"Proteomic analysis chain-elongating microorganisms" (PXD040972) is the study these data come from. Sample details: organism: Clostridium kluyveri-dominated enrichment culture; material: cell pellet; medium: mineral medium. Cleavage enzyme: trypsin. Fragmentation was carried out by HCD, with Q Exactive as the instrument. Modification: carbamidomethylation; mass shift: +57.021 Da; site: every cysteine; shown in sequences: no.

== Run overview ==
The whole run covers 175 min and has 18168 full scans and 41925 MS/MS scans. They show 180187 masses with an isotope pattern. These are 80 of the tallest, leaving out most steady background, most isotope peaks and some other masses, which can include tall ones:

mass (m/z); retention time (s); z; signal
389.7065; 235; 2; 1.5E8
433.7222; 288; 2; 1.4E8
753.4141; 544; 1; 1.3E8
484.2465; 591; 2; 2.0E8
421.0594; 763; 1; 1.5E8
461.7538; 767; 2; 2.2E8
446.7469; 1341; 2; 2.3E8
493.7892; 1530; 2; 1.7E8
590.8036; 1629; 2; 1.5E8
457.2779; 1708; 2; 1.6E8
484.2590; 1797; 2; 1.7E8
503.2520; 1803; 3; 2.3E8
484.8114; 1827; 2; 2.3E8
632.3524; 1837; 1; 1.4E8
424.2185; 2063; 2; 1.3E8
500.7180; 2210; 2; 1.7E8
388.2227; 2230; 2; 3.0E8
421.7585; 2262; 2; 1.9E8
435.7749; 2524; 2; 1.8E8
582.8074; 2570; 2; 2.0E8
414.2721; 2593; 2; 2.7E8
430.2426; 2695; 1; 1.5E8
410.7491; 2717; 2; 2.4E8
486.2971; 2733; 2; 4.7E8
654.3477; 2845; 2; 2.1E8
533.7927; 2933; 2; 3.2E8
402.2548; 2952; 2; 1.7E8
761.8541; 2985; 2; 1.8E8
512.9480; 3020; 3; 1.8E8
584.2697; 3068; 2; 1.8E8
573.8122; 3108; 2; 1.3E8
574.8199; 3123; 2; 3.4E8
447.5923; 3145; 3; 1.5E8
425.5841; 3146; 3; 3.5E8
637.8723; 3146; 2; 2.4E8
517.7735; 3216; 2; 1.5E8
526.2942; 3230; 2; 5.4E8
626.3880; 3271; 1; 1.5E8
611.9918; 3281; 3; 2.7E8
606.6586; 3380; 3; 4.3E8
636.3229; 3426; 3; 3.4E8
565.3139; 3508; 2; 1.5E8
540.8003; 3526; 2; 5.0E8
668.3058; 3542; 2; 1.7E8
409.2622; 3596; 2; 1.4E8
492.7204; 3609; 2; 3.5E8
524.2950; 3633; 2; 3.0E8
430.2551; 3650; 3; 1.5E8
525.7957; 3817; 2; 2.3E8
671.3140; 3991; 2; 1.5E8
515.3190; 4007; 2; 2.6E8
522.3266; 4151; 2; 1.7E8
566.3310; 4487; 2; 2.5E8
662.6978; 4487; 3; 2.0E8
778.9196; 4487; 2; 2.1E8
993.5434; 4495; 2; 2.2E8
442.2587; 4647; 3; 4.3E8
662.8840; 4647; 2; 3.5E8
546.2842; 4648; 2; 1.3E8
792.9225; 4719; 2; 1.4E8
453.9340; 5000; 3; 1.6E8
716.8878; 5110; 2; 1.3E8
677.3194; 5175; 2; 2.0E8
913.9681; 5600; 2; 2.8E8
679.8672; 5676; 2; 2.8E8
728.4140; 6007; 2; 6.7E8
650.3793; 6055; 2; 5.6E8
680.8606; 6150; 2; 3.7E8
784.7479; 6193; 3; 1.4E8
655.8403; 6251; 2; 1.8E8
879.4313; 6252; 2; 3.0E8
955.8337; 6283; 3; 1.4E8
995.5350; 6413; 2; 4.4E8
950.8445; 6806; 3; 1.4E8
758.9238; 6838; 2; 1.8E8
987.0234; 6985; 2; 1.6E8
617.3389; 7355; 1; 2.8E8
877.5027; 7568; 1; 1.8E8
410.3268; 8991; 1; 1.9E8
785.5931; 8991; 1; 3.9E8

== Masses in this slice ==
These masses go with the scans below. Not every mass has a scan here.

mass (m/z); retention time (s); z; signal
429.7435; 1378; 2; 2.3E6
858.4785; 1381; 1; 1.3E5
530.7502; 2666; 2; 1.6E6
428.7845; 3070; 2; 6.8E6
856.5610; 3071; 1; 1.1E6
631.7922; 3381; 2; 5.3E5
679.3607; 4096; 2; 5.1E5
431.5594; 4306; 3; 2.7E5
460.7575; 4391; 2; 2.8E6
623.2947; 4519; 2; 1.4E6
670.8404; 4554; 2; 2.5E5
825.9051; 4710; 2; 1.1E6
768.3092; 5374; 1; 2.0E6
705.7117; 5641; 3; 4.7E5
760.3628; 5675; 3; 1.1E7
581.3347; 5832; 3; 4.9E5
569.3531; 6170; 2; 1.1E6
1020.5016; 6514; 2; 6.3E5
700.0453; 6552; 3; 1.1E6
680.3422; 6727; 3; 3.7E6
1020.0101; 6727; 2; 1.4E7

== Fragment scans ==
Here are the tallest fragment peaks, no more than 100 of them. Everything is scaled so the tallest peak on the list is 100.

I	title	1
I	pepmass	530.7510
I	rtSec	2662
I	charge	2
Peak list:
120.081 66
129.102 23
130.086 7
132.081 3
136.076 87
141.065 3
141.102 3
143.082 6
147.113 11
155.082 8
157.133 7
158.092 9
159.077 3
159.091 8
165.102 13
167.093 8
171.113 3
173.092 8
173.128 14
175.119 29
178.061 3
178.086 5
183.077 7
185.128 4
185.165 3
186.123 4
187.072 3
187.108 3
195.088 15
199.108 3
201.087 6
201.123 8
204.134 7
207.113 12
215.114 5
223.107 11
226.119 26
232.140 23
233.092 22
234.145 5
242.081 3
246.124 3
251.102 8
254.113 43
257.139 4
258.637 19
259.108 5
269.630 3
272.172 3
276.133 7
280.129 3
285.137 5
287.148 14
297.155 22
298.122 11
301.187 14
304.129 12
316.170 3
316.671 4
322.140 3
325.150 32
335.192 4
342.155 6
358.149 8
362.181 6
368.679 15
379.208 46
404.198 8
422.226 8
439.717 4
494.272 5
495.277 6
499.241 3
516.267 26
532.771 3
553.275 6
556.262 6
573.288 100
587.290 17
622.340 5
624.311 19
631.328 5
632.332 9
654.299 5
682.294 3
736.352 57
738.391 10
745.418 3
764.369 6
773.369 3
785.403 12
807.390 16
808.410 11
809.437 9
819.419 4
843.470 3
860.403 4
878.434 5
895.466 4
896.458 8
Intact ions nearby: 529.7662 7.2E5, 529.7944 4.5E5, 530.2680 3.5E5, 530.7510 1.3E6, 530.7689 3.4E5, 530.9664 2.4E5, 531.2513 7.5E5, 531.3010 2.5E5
Peptide matches:
  (pyro)-QAAAYGHFGR 99%
Fragment matches: 120.08: F immonium | 136.08: Y immonium | 143.08: AA internal | 155.08: a2 | 158.09: y1-NH3 | 167.09: GH-CO internal | 175.12: y1 | 183.08: b2 | 195.09: GH internal | 215.11: y2-NH3 | 226.12: a3 | 232.14: y2 | 254.11: b3 | 257.14: HF-CO internal | 285.14: HF internal | 287.15: y5^2 | 297.16: a4 | 325.15: b4 | 342.16: GHF internal | 358.15: YGH internal | 362.18: y3-NH3 | 368.68: y6^2 | 379.21: y3 | 404.20: y7^2 | 439.72: y8^2 | 499.24: y4-NH3 | 516.27: y4 | 556.26: y5-NH3 | 573.29: y5 | 654.30: a7 | 682.29: b7 | 736.35: y6 | 807.39: y7 | 878.43: y8

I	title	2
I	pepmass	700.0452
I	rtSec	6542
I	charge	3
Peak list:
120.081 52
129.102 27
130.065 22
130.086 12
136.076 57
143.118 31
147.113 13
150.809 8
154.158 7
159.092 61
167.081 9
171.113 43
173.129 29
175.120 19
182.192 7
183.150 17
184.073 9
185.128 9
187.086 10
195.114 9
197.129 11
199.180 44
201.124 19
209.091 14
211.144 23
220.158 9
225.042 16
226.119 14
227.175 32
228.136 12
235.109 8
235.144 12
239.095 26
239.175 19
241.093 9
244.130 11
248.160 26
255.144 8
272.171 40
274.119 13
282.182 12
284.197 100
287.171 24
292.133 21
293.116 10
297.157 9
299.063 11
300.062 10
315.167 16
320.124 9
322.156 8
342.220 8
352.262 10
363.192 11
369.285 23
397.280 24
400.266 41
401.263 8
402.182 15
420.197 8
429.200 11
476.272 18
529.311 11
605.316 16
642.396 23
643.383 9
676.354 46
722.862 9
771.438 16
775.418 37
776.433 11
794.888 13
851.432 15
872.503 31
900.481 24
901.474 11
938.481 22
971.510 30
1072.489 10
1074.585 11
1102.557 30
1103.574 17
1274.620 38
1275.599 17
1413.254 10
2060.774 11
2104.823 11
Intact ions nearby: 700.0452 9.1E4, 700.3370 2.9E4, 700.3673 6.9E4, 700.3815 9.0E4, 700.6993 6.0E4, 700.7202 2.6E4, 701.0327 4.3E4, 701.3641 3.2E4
Peptide matches:
  IGIILGSGLGDMAEEIEKPR 99%
Fragment matches: 143.12: a2 | 171.11: b2 | 175.12: y1 | 228.14: GLG internal | 255.14: y2-NH3 | 272.17: y2 | 284.20: b3 | 315.17: LGSG internal | 369.29: a4 | 397.28: b4 | 400.27: y3 | 529.31: y4 | 642.40: y5 | 722.86: y13^2 | 771.44: y6 | 794.89: y15^2 | 851.43: y16^2 | 900.48: y7 | 971.51: y8 | 1102.56: y9 | 1274.62: y11

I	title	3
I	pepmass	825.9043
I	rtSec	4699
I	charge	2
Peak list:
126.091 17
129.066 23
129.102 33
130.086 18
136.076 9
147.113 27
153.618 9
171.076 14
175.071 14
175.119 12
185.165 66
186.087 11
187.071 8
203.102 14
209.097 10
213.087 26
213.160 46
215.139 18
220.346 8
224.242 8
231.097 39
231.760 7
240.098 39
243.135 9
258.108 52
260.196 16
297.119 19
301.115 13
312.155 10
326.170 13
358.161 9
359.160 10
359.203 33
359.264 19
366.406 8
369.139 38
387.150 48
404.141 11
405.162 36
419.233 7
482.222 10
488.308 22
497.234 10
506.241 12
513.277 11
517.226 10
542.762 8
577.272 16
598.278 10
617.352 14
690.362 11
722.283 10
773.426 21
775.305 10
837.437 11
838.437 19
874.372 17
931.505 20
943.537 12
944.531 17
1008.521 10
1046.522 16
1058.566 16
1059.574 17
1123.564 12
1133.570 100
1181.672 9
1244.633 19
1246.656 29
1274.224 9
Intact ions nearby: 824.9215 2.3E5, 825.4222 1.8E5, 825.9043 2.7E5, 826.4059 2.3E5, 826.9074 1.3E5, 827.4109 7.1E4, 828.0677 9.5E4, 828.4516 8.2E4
Peptide matches:
  SSTEISDSNIEEVIK 99%
Fragment matches: 129.10: y1-H2O | 130.09: y1-NH3 | 147.11: y1 | 175.07: b2 | 258.11: b3-H2O | 260.20: y2 | 358.16: EEV internal | 359.26: y3 | 387.15: b4-H2O | 404.14: SDSN internal | 405.16: b4 | 488.31: y4 | 617.35: y5 | 931.51: y8 | 1133.57: y10 | 1246.66: y11

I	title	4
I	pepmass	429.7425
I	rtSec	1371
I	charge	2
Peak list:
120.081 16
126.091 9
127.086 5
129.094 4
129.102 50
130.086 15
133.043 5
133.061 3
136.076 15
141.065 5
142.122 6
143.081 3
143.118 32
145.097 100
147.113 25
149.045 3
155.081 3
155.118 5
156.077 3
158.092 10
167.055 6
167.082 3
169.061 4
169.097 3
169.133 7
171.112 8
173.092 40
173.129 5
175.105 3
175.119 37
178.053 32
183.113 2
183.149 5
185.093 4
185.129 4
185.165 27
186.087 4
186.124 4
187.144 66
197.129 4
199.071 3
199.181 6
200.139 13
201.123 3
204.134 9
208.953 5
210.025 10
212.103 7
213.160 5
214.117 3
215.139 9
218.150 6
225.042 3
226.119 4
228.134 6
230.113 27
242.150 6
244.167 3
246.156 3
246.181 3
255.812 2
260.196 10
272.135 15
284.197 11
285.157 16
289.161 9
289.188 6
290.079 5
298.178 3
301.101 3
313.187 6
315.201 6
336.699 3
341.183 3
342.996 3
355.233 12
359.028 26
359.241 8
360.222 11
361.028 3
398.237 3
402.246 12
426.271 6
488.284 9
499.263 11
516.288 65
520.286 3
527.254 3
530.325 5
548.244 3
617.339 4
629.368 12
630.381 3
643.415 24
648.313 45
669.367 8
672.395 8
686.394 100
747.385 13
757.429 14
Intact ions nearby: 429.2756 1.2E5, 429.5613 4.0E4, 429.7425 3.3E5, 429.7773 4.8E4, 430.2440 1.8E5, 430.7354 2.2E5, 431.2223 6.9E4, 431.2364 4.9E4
Peptide matches:
  TAGININR 99%
Fragment matches: 145.10: a2 | 155.08: b2-H2O | 158.09: y1-NH3 | 173.09: b2 | 175.12: y1 | 212.10: b3-H2O | 230.11: b3 | 242.15: AGI internal | 272.14: y2-NH3 | 285.16: GIN internal | 289.16: y2 | 398.24: GINI internal | 402.25: y3 | 499.26: y4-NH3 | 516.29: y4 | 629.37: y5 | 669.37: y6-NH3 | 686.39: y6 | 757.43: y7

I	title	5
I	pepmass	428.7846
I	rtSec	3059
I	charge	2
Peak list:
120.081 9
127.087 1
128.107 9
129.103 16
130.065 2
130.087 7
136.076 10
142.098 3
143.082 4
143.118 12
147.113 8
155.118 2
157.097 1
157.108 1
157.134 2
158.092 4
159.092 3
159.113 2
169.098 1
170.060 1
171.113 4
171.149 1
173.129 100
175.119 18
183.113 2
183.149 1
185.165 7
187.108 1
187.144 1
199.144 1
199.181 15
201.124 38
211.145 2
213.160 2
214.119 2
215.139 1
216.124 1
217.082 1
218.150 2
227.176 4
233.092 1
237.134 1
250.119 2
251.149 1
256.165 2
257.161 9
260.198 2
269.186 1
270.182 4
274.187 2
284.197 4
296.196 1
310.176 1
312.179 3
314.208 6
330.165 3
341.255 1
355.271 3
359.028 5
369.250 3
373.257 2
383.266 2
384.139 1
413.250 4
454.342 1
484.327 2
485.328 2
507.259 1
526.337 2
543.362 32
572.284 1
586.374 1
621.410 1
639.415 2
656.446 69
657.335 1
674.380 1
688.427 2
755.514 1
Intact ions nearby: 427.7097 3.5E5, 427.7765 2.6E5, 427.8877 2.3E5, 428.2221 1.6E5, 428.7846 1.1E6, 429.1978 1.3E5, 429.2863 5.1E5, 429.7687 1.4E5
Peptide matches:
  TVLIGVVR 99%
Fragment matches: 129.10: GV-CO internal | 143.12: IG-CO internal | 157.10: GV internal | 157.11: y1-H2O | 158.09: y1-NH3 | 171.11: IG internal | 171.15: VV-CO internal | 173.13: a2 | 175.12: y1 | 183.11: b2-H2O | 185.17: VL-CO internal | 199.14: VV internal | 199.18: LI-CO internal | 201.12: b2 | 213.16: VL internal | 227.18: LI internal | 256.17: GVV internal | 257.16: y2-NH3 | 270.18: IGV internal | 274.19: y2 | 284.20: LIG internal | 296.20: b3-H2O | 314.21: b3 | 369.25: IGVV internal | 373.26: y3 | 383.27: VLIG internal | 413.25: y4-NH3 | 526.34: y5-NH3 | 543.36: y5 | 639.42: y6-NH3 | 656.45: y6 | 755.51: y7

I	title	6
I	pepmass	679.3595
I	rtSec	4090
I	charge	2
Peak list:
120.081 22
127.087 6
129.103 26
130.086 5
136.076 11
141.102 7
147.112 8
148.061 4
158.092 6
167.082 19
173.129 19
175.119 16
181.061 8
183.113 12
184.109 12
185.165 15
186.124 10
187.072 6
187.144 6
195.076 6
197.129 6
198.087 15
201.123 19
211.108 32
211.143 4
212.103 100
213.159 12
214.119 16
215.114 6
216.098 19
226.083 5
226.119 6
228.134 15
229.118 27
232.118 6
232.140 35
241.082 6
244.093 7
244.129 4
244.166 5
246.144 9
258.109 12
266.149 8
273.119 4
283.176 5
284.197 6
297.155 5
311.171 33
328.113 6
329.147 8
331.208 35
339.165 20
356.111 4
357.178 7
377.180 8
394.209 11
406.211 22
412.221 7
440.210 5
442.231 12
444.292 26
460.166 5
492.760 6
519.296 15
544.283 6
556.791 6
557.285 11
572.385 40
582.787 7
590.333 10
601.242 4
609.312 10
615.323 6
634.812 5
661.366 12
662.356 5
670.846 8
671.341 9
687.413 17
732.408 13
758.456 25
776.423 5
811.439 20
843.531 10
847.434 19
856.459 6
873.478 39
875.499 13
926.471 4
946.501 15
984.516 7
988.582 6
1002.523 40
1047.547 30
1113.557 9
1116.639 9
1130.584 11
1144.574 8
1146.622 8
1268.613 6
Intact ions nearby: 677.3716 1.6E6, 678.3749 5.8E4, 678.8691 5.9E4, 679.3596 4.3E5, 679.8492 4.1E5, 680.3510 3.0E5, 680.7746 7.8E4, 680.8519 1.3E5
Peptide matches:
  PNVTVDAAALCVK 99%
Fragment matches: 129.10: y1-H2O | 130.09: y1-NH3 | 147.11: y1 | 184.11: a2 | 195.08: b2-NH3 | 212.10: b2 | 214.12: AAA internal | 258.11: DAA internal | 283.18: a3 | 311.17: b3 | 329.15: DAAA internal | 357.18: VDAA internal | 394.21: b4-H2O | 406.21: y3 | 412.22: b4 | 519.30: y4 | 590.33: y5 | 661.37: y6 | 670.85: parent-NH3^2 | 671.34: parent-NH3^2+i | 732.41: y7 | 847.43: y8 | 946.50: y9 | 1047.55: y10 | 1146.62: y11

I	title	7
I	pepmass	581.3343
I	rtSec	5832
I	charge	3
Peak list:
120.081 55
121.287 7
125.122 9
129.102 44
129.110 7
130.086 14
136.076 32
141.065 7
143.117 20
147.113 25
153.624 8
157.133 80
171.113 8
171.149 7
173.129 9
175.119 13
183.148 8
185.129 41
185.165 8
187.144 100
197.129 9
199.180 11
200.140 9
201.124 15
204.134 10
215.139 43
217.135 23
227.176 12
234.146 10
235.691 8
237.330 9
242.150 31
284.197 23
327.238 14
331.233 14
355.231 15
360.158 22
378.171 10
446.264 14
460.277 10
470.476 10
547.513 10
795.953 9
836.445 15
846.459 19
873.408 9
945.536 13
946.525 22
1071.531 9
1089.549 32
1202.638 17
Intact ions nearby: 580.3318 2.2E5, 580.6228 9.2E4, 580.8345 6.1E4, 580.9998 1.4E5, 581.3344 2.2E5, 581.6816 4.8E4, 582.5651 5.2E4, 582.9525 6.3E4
Peptide matches:
  AIGLIALSDTLRPDASK isolated at M+1 90%
Fragment matches: 129.10: y1-H2O | 130.09: y1-NH3 | 147.11: y1 | 157.13: a2 | 185.13: b2 | 234.15: y2 | 242.15: b3 | 284.20: IGL internal | 327.24: a4 | 355.23: b4 | 1089.55: y10 | 1202.64: y11

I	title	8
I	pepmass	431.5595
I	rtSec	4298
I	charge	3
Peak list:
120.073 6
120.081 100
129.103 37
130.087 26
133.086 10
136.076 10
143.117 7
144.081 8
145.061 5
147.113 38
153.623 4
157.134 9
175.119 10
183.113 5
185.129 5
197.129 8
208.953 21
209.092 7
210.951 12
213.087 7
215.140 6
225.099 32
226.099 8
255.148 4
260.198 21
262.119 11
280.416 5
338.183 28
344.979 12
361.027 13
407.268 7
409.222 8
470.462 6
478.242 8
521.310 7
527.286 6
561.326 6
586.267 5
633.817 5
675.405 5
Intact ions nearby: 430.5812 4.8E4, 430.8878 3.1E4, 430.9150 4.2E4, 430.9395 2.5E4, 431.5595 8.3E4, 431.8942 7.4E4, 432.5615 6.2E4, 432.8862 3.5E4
Peptide matches:
  SHLASEFNFIK 99%
Fragment matches: 120.08: F immonium | 129.10: y1-H2O | 130.09: y1-NH3 | 147.11: y1 | 157.13: LA-CO internal | 185.13: LA internal | 225.10: b2 | 260.20: y2 | 262.12: FN internal | 338.18: b3 | 407.27: y3 | 409.22: b4 | 521.31: y4

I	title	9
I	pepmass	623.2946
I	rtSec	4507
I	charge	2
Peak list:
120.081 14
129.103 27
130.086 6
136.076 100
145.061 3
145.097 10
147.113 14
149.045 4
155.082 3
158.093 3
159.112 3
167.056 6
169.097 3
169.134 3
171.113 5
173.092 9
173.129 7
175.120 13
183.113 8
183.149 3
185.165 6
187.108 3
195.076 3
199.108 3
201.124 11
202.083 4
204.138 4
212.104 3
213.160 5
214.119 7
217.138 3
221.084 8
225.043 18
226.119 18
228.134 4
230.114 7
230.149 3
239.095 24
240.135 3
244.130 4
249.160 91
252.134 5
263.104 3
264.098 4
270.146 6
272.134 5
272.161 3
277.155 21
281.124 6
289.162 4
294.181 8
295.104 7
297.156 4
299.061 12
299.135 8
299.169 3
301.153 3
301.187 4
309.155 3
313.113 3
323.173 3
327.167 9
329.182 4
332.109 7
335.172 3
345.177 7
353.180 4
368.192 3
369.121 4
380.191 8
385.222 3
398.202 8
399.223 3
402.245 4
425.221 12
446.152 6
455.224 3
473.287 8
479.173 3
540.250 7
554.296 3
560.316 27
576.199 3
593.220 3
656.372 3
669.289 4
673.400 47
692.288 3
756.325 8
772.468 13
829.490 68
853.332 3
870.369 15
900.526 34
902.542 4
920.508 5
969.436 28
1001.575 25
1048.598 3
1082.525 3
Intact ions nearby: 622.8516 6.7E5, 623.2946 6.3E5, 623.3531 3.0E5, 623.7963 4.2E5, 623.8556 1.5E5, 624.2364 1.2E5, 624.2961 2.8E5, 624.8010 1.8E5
Peptide matches:
  YIVNSEDFMK 98%
Fragment matches: 120.08: F immonium | 129.10: y1-H2O | 130.09: y1-NH3 | 136.08: Y immonium | 147.11: y1 | 249.16: a2 | 277.16: b2 | 301.15: VNS internal | 332.11: SED internal | 425.22: y3 | 446.15: NSED internal | 540.25: y4 | 669.29: y5 | 756.33: y6 | 870.37: y7 | 969.44: y8 | 1082.53: y9

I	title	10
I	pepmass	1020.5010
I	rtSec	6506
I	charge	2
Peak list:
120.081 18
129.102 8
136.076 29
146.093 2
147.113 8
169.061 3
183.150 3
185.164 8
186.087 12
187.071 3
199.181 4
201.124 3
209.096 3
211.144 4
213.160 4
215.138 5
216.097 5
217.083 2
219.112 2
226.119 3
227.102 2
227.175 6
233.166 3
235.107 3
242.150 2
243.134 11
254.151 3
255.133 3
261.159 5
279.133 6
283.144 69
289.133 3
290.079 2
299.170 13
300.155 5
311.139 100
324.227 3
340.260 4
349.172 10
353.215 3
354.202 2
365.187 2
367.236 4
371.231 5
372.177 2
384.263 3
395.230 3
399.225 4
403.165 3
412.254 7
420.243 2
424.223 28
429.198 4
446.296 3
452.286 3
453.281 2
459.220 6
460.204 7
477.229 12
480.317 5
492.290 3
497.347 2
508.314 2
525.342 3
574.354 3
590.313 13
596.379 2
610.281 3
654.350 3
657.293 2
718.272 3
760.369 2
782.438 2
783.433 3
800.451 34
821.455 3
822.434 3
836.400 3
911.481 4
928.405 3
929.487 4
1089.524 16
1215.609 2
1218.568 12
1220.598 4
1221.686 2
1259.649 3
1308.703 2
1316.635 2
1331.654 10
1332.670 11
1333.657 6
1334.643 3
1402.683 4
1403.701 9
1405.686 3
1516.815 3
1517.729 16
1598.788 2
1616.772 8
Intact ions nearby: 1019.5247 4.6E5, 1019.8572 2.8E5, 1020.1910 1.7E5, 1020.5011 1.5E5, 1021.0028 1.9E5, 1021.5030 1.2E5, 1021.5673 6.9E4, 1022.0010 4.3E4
Peptide matches:
  YFIVN(deam)ALECEPLLQSDK 99%
Fragment matches: 120.08: F immonium | 129.10: y1-H2O | 136.08: Y immonium | 147.11: y1 | 183.15: PL-CO internal | 185.16: IV-CO internal | 187.07: N(deam)A internal | 199.18: LL-CO internal | 211.14: PL internal | 213.16: IV internal | 215.14: LE-CO internal | 216.10: QS internal | 227.10: EP internal | 227.18: LL internal | 233.17: FI-CO internal | 242.15: LQ internal | 243.13: LE internal | 261.16: FI internal | 283.14: a2 | 290.08: EC internal | 300.16: N(deam)AL internal | 311.14: b2 | 324.23: PLL internal | 349.17: y3 | 399.23: IVN(deam)A internal | 403.17: LEC internal | 424.22: b3 | 429.20: N(deam)ALE internal | 452.29: PLLQ internal | 459.22: y4-H2O | 460.20: y4-NH3 | 477.23: y4 | 590.31: y5 | 654.35: PLLQSD internal | 782.44: y7-H2O | 800.45: y7 | 822.43: b7 | 911.48: y8-H2O | 929.49: y8 | 1089.52: y9 | 1218.57: y10 | 1331.65: y11 | 1402.68: y12 | 1616.77: y14

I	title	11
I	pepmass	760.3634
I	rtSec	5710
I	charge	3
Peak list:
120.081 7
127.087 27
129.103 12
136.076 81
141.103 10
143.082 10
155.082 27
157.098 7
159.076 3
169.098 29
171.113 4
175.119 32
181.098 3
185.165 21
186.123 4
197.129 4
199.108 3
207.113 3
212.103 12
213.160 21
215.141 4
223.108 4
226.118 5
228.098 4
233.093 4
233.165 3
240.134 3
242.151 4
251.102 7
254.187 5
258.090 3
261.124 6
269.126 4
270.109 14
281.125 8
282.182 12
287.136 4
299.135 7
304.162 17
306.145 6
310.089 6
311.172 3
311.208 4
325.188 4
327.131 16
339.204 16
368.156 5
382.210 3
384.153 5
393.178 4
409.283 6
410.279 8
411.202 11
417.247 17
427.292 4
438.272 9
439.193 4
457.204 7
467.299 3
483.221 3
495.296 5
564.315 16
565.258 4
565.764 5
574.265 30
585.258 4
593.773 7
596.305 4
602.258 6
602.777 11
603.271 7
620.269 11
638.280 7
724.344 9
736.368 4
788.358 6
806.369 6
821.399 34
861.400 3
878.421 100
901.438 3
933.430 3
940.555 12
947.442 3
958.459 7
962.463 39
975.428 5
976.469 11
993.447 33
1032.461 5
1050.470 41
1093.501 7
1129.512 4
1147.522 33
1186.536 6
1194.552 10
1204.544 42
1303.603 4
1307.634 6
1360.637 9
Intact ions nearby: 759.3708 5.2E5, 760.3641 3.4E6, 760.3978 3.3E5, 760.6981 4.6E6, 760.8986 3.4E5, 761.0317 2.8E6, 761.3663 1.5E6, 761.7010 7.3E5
Peptide matches:
  AAYSSGTPAIGVGPGN(deam)GPCFIER 99%
Fragment matches: 120.08: F immonium | 127.09: GP-CO internal | 129.10: GV-CO internal | 136.08: Y immonium | 141.10: PA-CO internal | 143.08: b2 | 155.08: GP internal | 157.10: GV internal | 159.08: GT internal | 169.10: PA internal | 171.11: IG internal | 175.12: y1 | 181.10: TP-H2O internal | 199.11: TP internal | 212.10: GPG internal | 223.11: YS-CO internal | 233.09: YS-H2O internal | 242.15: AIG internal | 251.10: YS internal | 258.09: PC internal | 270.11: PGN(deam) internal | 282.18: PAI internal | 287.14: y2-NH3 | 304.16: y2 | 306.15: b3 | 311.17: GVGP internal | 327.13: GPGN(deam) internal | 339.20: PAIG internal | 393.18: b4 | 411.20: y6^2 | 417.25: y3 | 438.27: PAIGV internal | 495.30: PAIGVG internal | 564.32: y4 | 565.26: y10-H2O^2 | 565.76: y10-H2O^2+i | 574.27: y10^2 | 593.77: y11-H2O^2 | 602.78: y11^2 | 620.27: b7-H2O | 638.28: b7 | 724.34: y5 | 788.36: b9-H2O | 806.37: b9 | 821.40: y6 | 861.40: y7-NH3 | 878.42: y7 | 901.44: b10-H2O | 958.46: b11-H2O | 976.47: b11 | 993.45: y8 | 1032.46: y9-H2O | 1050.47: y9 | 1129.51: y10-H2O | 1147.52: y10 | 1186.54: y11-H2O | 1204.54: y11 | 1303.60: y12 | 1360.64: y13

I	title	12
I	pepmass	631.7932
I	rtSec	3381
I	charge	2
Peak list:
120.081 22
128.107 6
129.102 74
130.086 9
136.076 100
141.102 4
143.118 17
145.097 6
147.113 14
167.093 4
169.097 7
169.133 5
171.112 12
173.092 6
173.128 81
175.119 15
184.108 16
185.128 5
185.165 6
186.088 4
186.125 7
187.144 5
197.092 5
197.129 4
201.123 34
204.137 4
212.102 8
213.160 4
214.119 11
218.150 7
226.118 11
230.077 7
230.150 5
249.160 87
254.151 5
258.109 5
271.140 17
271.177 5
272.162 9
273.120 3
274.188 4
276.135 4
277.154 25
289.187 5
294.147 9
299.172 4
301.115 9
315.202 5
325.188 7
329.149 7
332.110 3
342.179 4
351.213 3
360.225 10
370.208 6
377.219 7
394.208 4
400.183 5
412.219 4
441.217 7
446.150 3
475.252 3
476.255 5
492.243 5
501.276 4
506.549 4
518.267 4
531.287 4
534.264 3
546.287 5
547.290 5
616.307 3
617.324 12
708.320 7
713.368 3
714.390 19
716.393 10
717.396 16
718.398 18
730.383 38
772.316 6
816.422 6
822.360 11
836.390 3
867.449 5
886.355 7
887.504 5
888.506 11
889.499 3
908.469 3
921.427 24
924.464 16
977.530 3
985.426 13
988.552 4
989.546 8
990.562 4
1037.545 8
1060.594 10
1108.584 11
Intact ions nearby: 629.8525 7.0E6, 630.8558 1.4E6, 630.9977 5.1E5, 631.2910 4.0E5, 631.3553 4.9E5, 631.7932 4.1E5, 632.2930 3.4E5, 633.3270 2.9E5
Peptide matches:
  YIVNSEDFM(ox)K isolated at M+1 85%
Fragment matches: 120.08: F immonium | 129.10: y1-H2O | 130.09: y1-NH3 | 136.08: Y immonium | 147.11: y1 | 230.15: y2-CH4SO | 249.16: a2 | 276.14: y2-H2O | 277.15: b2 | 294.15: y2 | 332.11: SED internal | 377.22: y3-CH4SO | 441.22: y3 | 446.15: NSED internal | 492.24: y4-CH4SO | 708.32: y6-CH4SO | 772.32: y6 | 822.36: y7-CH4SO | 886.36: y7 | 921.43: y8-CH4SO | 985.43: y8

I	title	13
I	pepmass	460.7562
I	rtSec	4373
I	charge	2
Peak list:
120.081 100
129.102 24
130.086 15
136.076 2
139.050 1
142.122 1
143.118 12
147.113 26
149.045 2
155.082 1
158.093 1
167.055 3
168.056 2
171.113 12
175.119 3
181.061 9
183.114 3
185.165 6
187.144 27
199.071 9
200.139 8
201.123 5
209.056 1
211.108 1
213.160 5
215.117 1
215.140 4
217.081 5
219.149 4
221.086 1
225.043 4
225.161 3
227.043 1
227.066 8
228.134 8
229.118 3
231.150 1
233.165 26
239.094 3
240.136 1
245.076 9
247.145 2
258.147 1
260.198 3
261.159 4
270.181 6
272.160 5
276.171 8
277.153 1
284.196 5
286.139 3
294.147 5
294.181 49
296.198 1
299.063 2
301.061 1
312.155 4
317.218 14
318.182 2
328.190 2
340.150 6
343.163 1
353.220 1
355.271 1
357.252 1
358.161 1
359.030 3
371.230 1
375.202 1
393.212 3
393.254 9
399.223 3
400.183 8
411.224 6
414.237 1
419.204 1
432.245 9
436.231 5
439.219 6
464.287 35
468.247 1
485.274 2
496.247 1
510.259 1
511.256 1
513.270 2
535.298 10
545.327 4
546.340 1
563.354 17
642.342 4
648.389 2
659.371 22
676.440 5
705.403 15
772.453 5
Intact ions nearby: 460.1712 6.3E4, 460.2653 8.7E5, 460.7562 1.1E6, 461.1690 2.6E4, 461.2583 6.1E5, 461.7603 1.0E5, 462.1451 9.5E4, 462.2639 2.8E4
Peptide matches:
  EDLVAVFK 99%
Fragment matches: 120.08: F immonium | 129.10: y1-H2O | 130.09: y1-NH3 | 143.12: VA-CO internal | 147.11: y1 | 171.11: VA internal | 185.17: LV-CO internal | 201.12: DL-CO internal | 213.16: LV internal | 217.08: a2 | 219.15: VF-CO internal | 227.07: b2-H2O | 229.12: DL internal | 245.08: b2 | 247.15: VF internal | 270.18: VAV internal | 276.17: y2-H2O | 277.15: y2-NH3 | 284.20: LVA internal | 294.18: y2 | 318.18: AVF internal | 340.15: b3-H2O | 358.16: b3 | 399.22: DLVA internal | 439.22: b4-H2O | 464.29: y4 | 510.26: b5-H2O | 563.35: y5 | 676.44: y6
Probably co-isolated: TLGIVGFGR/2 at m/z 460.27, with 175.12: y1 | 215.14: b2 | 272.16: b3 | 436.23: y4 | 535.30: y5 | 705.40: y7

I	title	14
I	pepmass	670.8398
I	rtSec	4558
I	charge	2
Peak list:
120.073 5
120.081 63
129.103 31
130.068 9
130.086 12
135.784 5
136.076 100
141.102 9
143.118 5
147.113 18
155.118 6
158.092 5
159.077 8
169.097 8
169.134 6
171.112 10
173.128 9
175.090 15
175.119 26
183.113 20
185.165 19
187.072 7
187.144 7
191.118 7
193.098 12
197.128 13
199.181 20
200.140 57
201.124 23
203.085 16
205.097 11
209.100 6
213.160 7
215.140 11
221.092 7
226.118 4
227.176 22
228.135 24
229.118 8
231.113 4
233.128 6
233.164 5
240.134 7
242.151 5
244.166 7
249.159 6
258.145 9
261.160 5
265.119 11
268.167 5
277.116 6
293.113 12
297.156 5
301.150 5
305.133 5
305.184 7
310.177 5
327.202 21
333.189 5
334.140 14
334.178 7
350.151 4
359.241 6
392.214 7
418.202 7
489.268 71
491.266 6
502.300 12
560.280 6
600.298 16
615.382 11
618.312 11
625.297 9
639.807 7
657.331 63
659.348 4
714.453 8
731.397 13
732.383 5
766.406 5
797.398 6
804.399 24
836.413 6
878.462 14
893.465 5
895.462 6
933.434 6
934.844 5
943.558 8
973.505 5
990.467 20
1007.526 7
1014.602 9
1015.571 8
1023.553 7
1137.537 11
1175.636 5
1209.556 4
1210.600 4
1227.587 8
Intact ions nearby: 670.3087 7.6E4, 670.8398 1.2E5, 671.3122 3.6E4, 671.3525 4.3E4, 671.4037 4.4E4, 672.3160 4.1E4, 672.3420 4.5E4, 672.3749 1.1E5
Peptide matches:
  LGYEFIEPSTGK 99%
Fragment matches: 120.08: F immonium | 129.10: y1-H2O | 130.09: y1-NH3 | 136.08: Y immonium | 143.12: a2 | 147.11: y1 | 171.11: b2 | 301.15: y6-NH3^2 | 305.18: y3 | 334.18: b3 | 392.21: y4 | 489.27: y5 | 600.30: y6-H2O | 618.31: y6 | 731.40: y7 | 878.46: y8 | 990.47: y9-NH3 | 1137.54: b10 | 1209.56: y11-H2O | 1227.59: y11

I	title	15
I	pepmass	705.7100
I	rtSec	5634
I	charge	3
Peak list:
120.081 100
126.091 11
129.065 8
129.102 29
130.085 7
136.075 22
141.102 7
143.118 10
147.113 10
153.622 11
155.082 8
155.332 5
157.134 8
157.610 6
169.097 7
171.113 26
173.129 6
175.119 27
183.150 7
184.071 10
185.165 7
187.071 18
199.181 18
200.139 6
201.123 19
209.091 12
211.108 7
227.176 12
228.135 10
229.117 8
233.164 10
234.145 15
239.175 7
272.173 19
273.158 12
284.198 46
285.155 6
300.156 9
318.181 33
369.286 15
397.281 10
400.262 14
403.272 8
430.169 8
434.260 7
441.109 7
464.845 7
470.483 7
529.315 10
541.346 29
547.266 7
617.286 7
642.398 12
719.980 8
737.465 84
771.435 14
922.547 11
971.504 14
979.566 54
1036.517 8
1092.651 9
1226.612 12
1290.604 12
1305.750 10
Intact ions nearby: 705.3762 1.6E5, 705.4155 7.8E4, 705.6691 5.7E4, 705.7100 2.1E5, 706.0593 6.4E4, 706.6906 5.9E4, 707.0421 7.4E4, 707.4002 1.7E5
Peptide matches:
  IGIILGSGLGDM(ox)AEEIEKPR isolated at M+1 99%
Fragment matches: 143.12: a2 | 171.11: b2 | 175.12: y1 | 228.14: GLG internal | 272.17: y2 | 284.20: b3 | 369.29: a4 | 397.28: b4 | 400.26: y3 | 529.32: y4 | 617.29: y10^2 | 642.40: y5 | 771.44: y6 | 971.50: y8 | 1290.60: y11

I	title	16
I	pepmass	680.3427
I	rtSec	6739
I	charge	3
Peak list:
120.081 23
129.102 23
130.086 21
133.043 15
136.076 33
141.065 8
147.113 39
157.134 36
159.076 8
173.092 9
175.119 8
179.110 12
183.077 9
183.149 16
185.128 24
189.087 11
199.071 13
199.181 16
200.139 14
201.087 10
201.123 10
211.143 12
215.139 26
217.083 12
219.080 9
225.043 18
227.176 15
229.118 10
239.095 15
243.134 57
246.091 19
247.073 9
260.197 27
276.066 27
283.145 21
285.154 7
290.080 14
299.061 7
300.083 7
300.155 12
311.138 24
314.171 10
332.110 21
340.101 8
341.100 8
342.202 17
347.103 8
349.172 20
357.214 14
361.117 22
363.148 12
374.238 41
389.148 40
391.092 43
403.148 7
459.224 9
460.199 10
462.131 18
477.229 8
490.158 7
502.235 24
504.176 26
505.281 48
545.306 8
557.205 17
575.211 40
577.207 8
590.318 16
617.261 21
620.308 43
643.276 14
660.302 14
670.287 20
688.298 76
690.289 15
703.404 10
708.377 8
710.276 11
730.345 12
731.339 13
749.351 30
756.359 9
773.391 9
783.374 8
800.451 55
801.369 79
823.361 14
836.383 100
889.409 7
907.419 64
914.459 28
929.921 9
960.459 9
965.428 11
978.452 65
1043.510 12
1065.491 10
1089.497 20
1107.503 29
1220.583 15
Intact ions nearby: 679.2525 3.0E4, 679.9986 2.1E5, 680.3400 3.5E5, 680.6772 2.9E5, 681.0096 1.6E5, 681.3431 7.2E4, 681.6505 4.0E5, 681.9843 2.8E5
Compared with scan 10, the neutral mass is about 0.98 Da lighter. The peaks in common include that scan's b2, y1, y3, y4, y5 and y7.
Peptide matches:
  YFIVNALECEPLLQSDK 99%
Fragment matches: 120.08: F immonium | 129.10: y1-H2O | 130.09: y1-NH3 | 133.04: C(cam) immonium | 136.08: Y immonium | 147.11: y1 | 283.15: a2 | 311.14: b2 | 349.17: y3 | 459.22: y4-H2O | 460.20: y4-NH3 | 477.23: y4 | 505.28: b4-H2O | 590.32: y5 | 620.31: b5-NH3 | 703.40: y6 | 708.38: b6 | 800.45: y7

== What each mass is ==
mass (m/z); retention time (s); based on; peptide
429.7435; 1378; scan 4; TAGININR
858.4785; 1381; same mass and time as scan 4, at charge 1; TAGININR
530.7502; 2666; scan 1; (pyro)-QAAAYGHFGR
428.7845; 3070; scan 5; TVLIGVVR
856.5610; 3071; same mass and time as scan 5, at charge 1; TVLIGVVR
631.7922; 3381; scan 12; YIVNSEDFM(ox)K isolated at M+1
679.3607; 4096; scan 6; PNVTVDAAALCVK
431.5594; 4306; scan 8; SHLASEFNFIK
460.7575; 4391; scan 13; EDLVAVFK
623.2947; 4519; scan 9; YIVNSEDFMK
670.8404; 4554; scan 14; LGYEFIEPSTGK
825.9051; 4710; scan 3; SSTEISDSNIEEVIK
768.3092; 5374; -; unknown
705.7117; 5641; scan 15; IGIILGSGLGDM(ox)AEEIEKPR isolated at M+1
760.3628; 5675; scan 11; AAYSSGTPAIGVGPGN(deam)GPCFIER
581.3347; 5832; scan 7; AIGLIALSDTLRPDASK isolated at M+1
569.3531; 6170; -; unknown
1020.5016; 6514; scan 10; YFIVN(deam)ALECEPLLQSDK
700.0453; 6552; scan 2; IGIILGSGLGDMAEEIEKPR
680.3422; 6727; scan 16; YFIVNALECEPLLQSDK
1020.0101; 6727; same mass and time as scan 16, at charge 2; YFIVNALECEPLLQSDK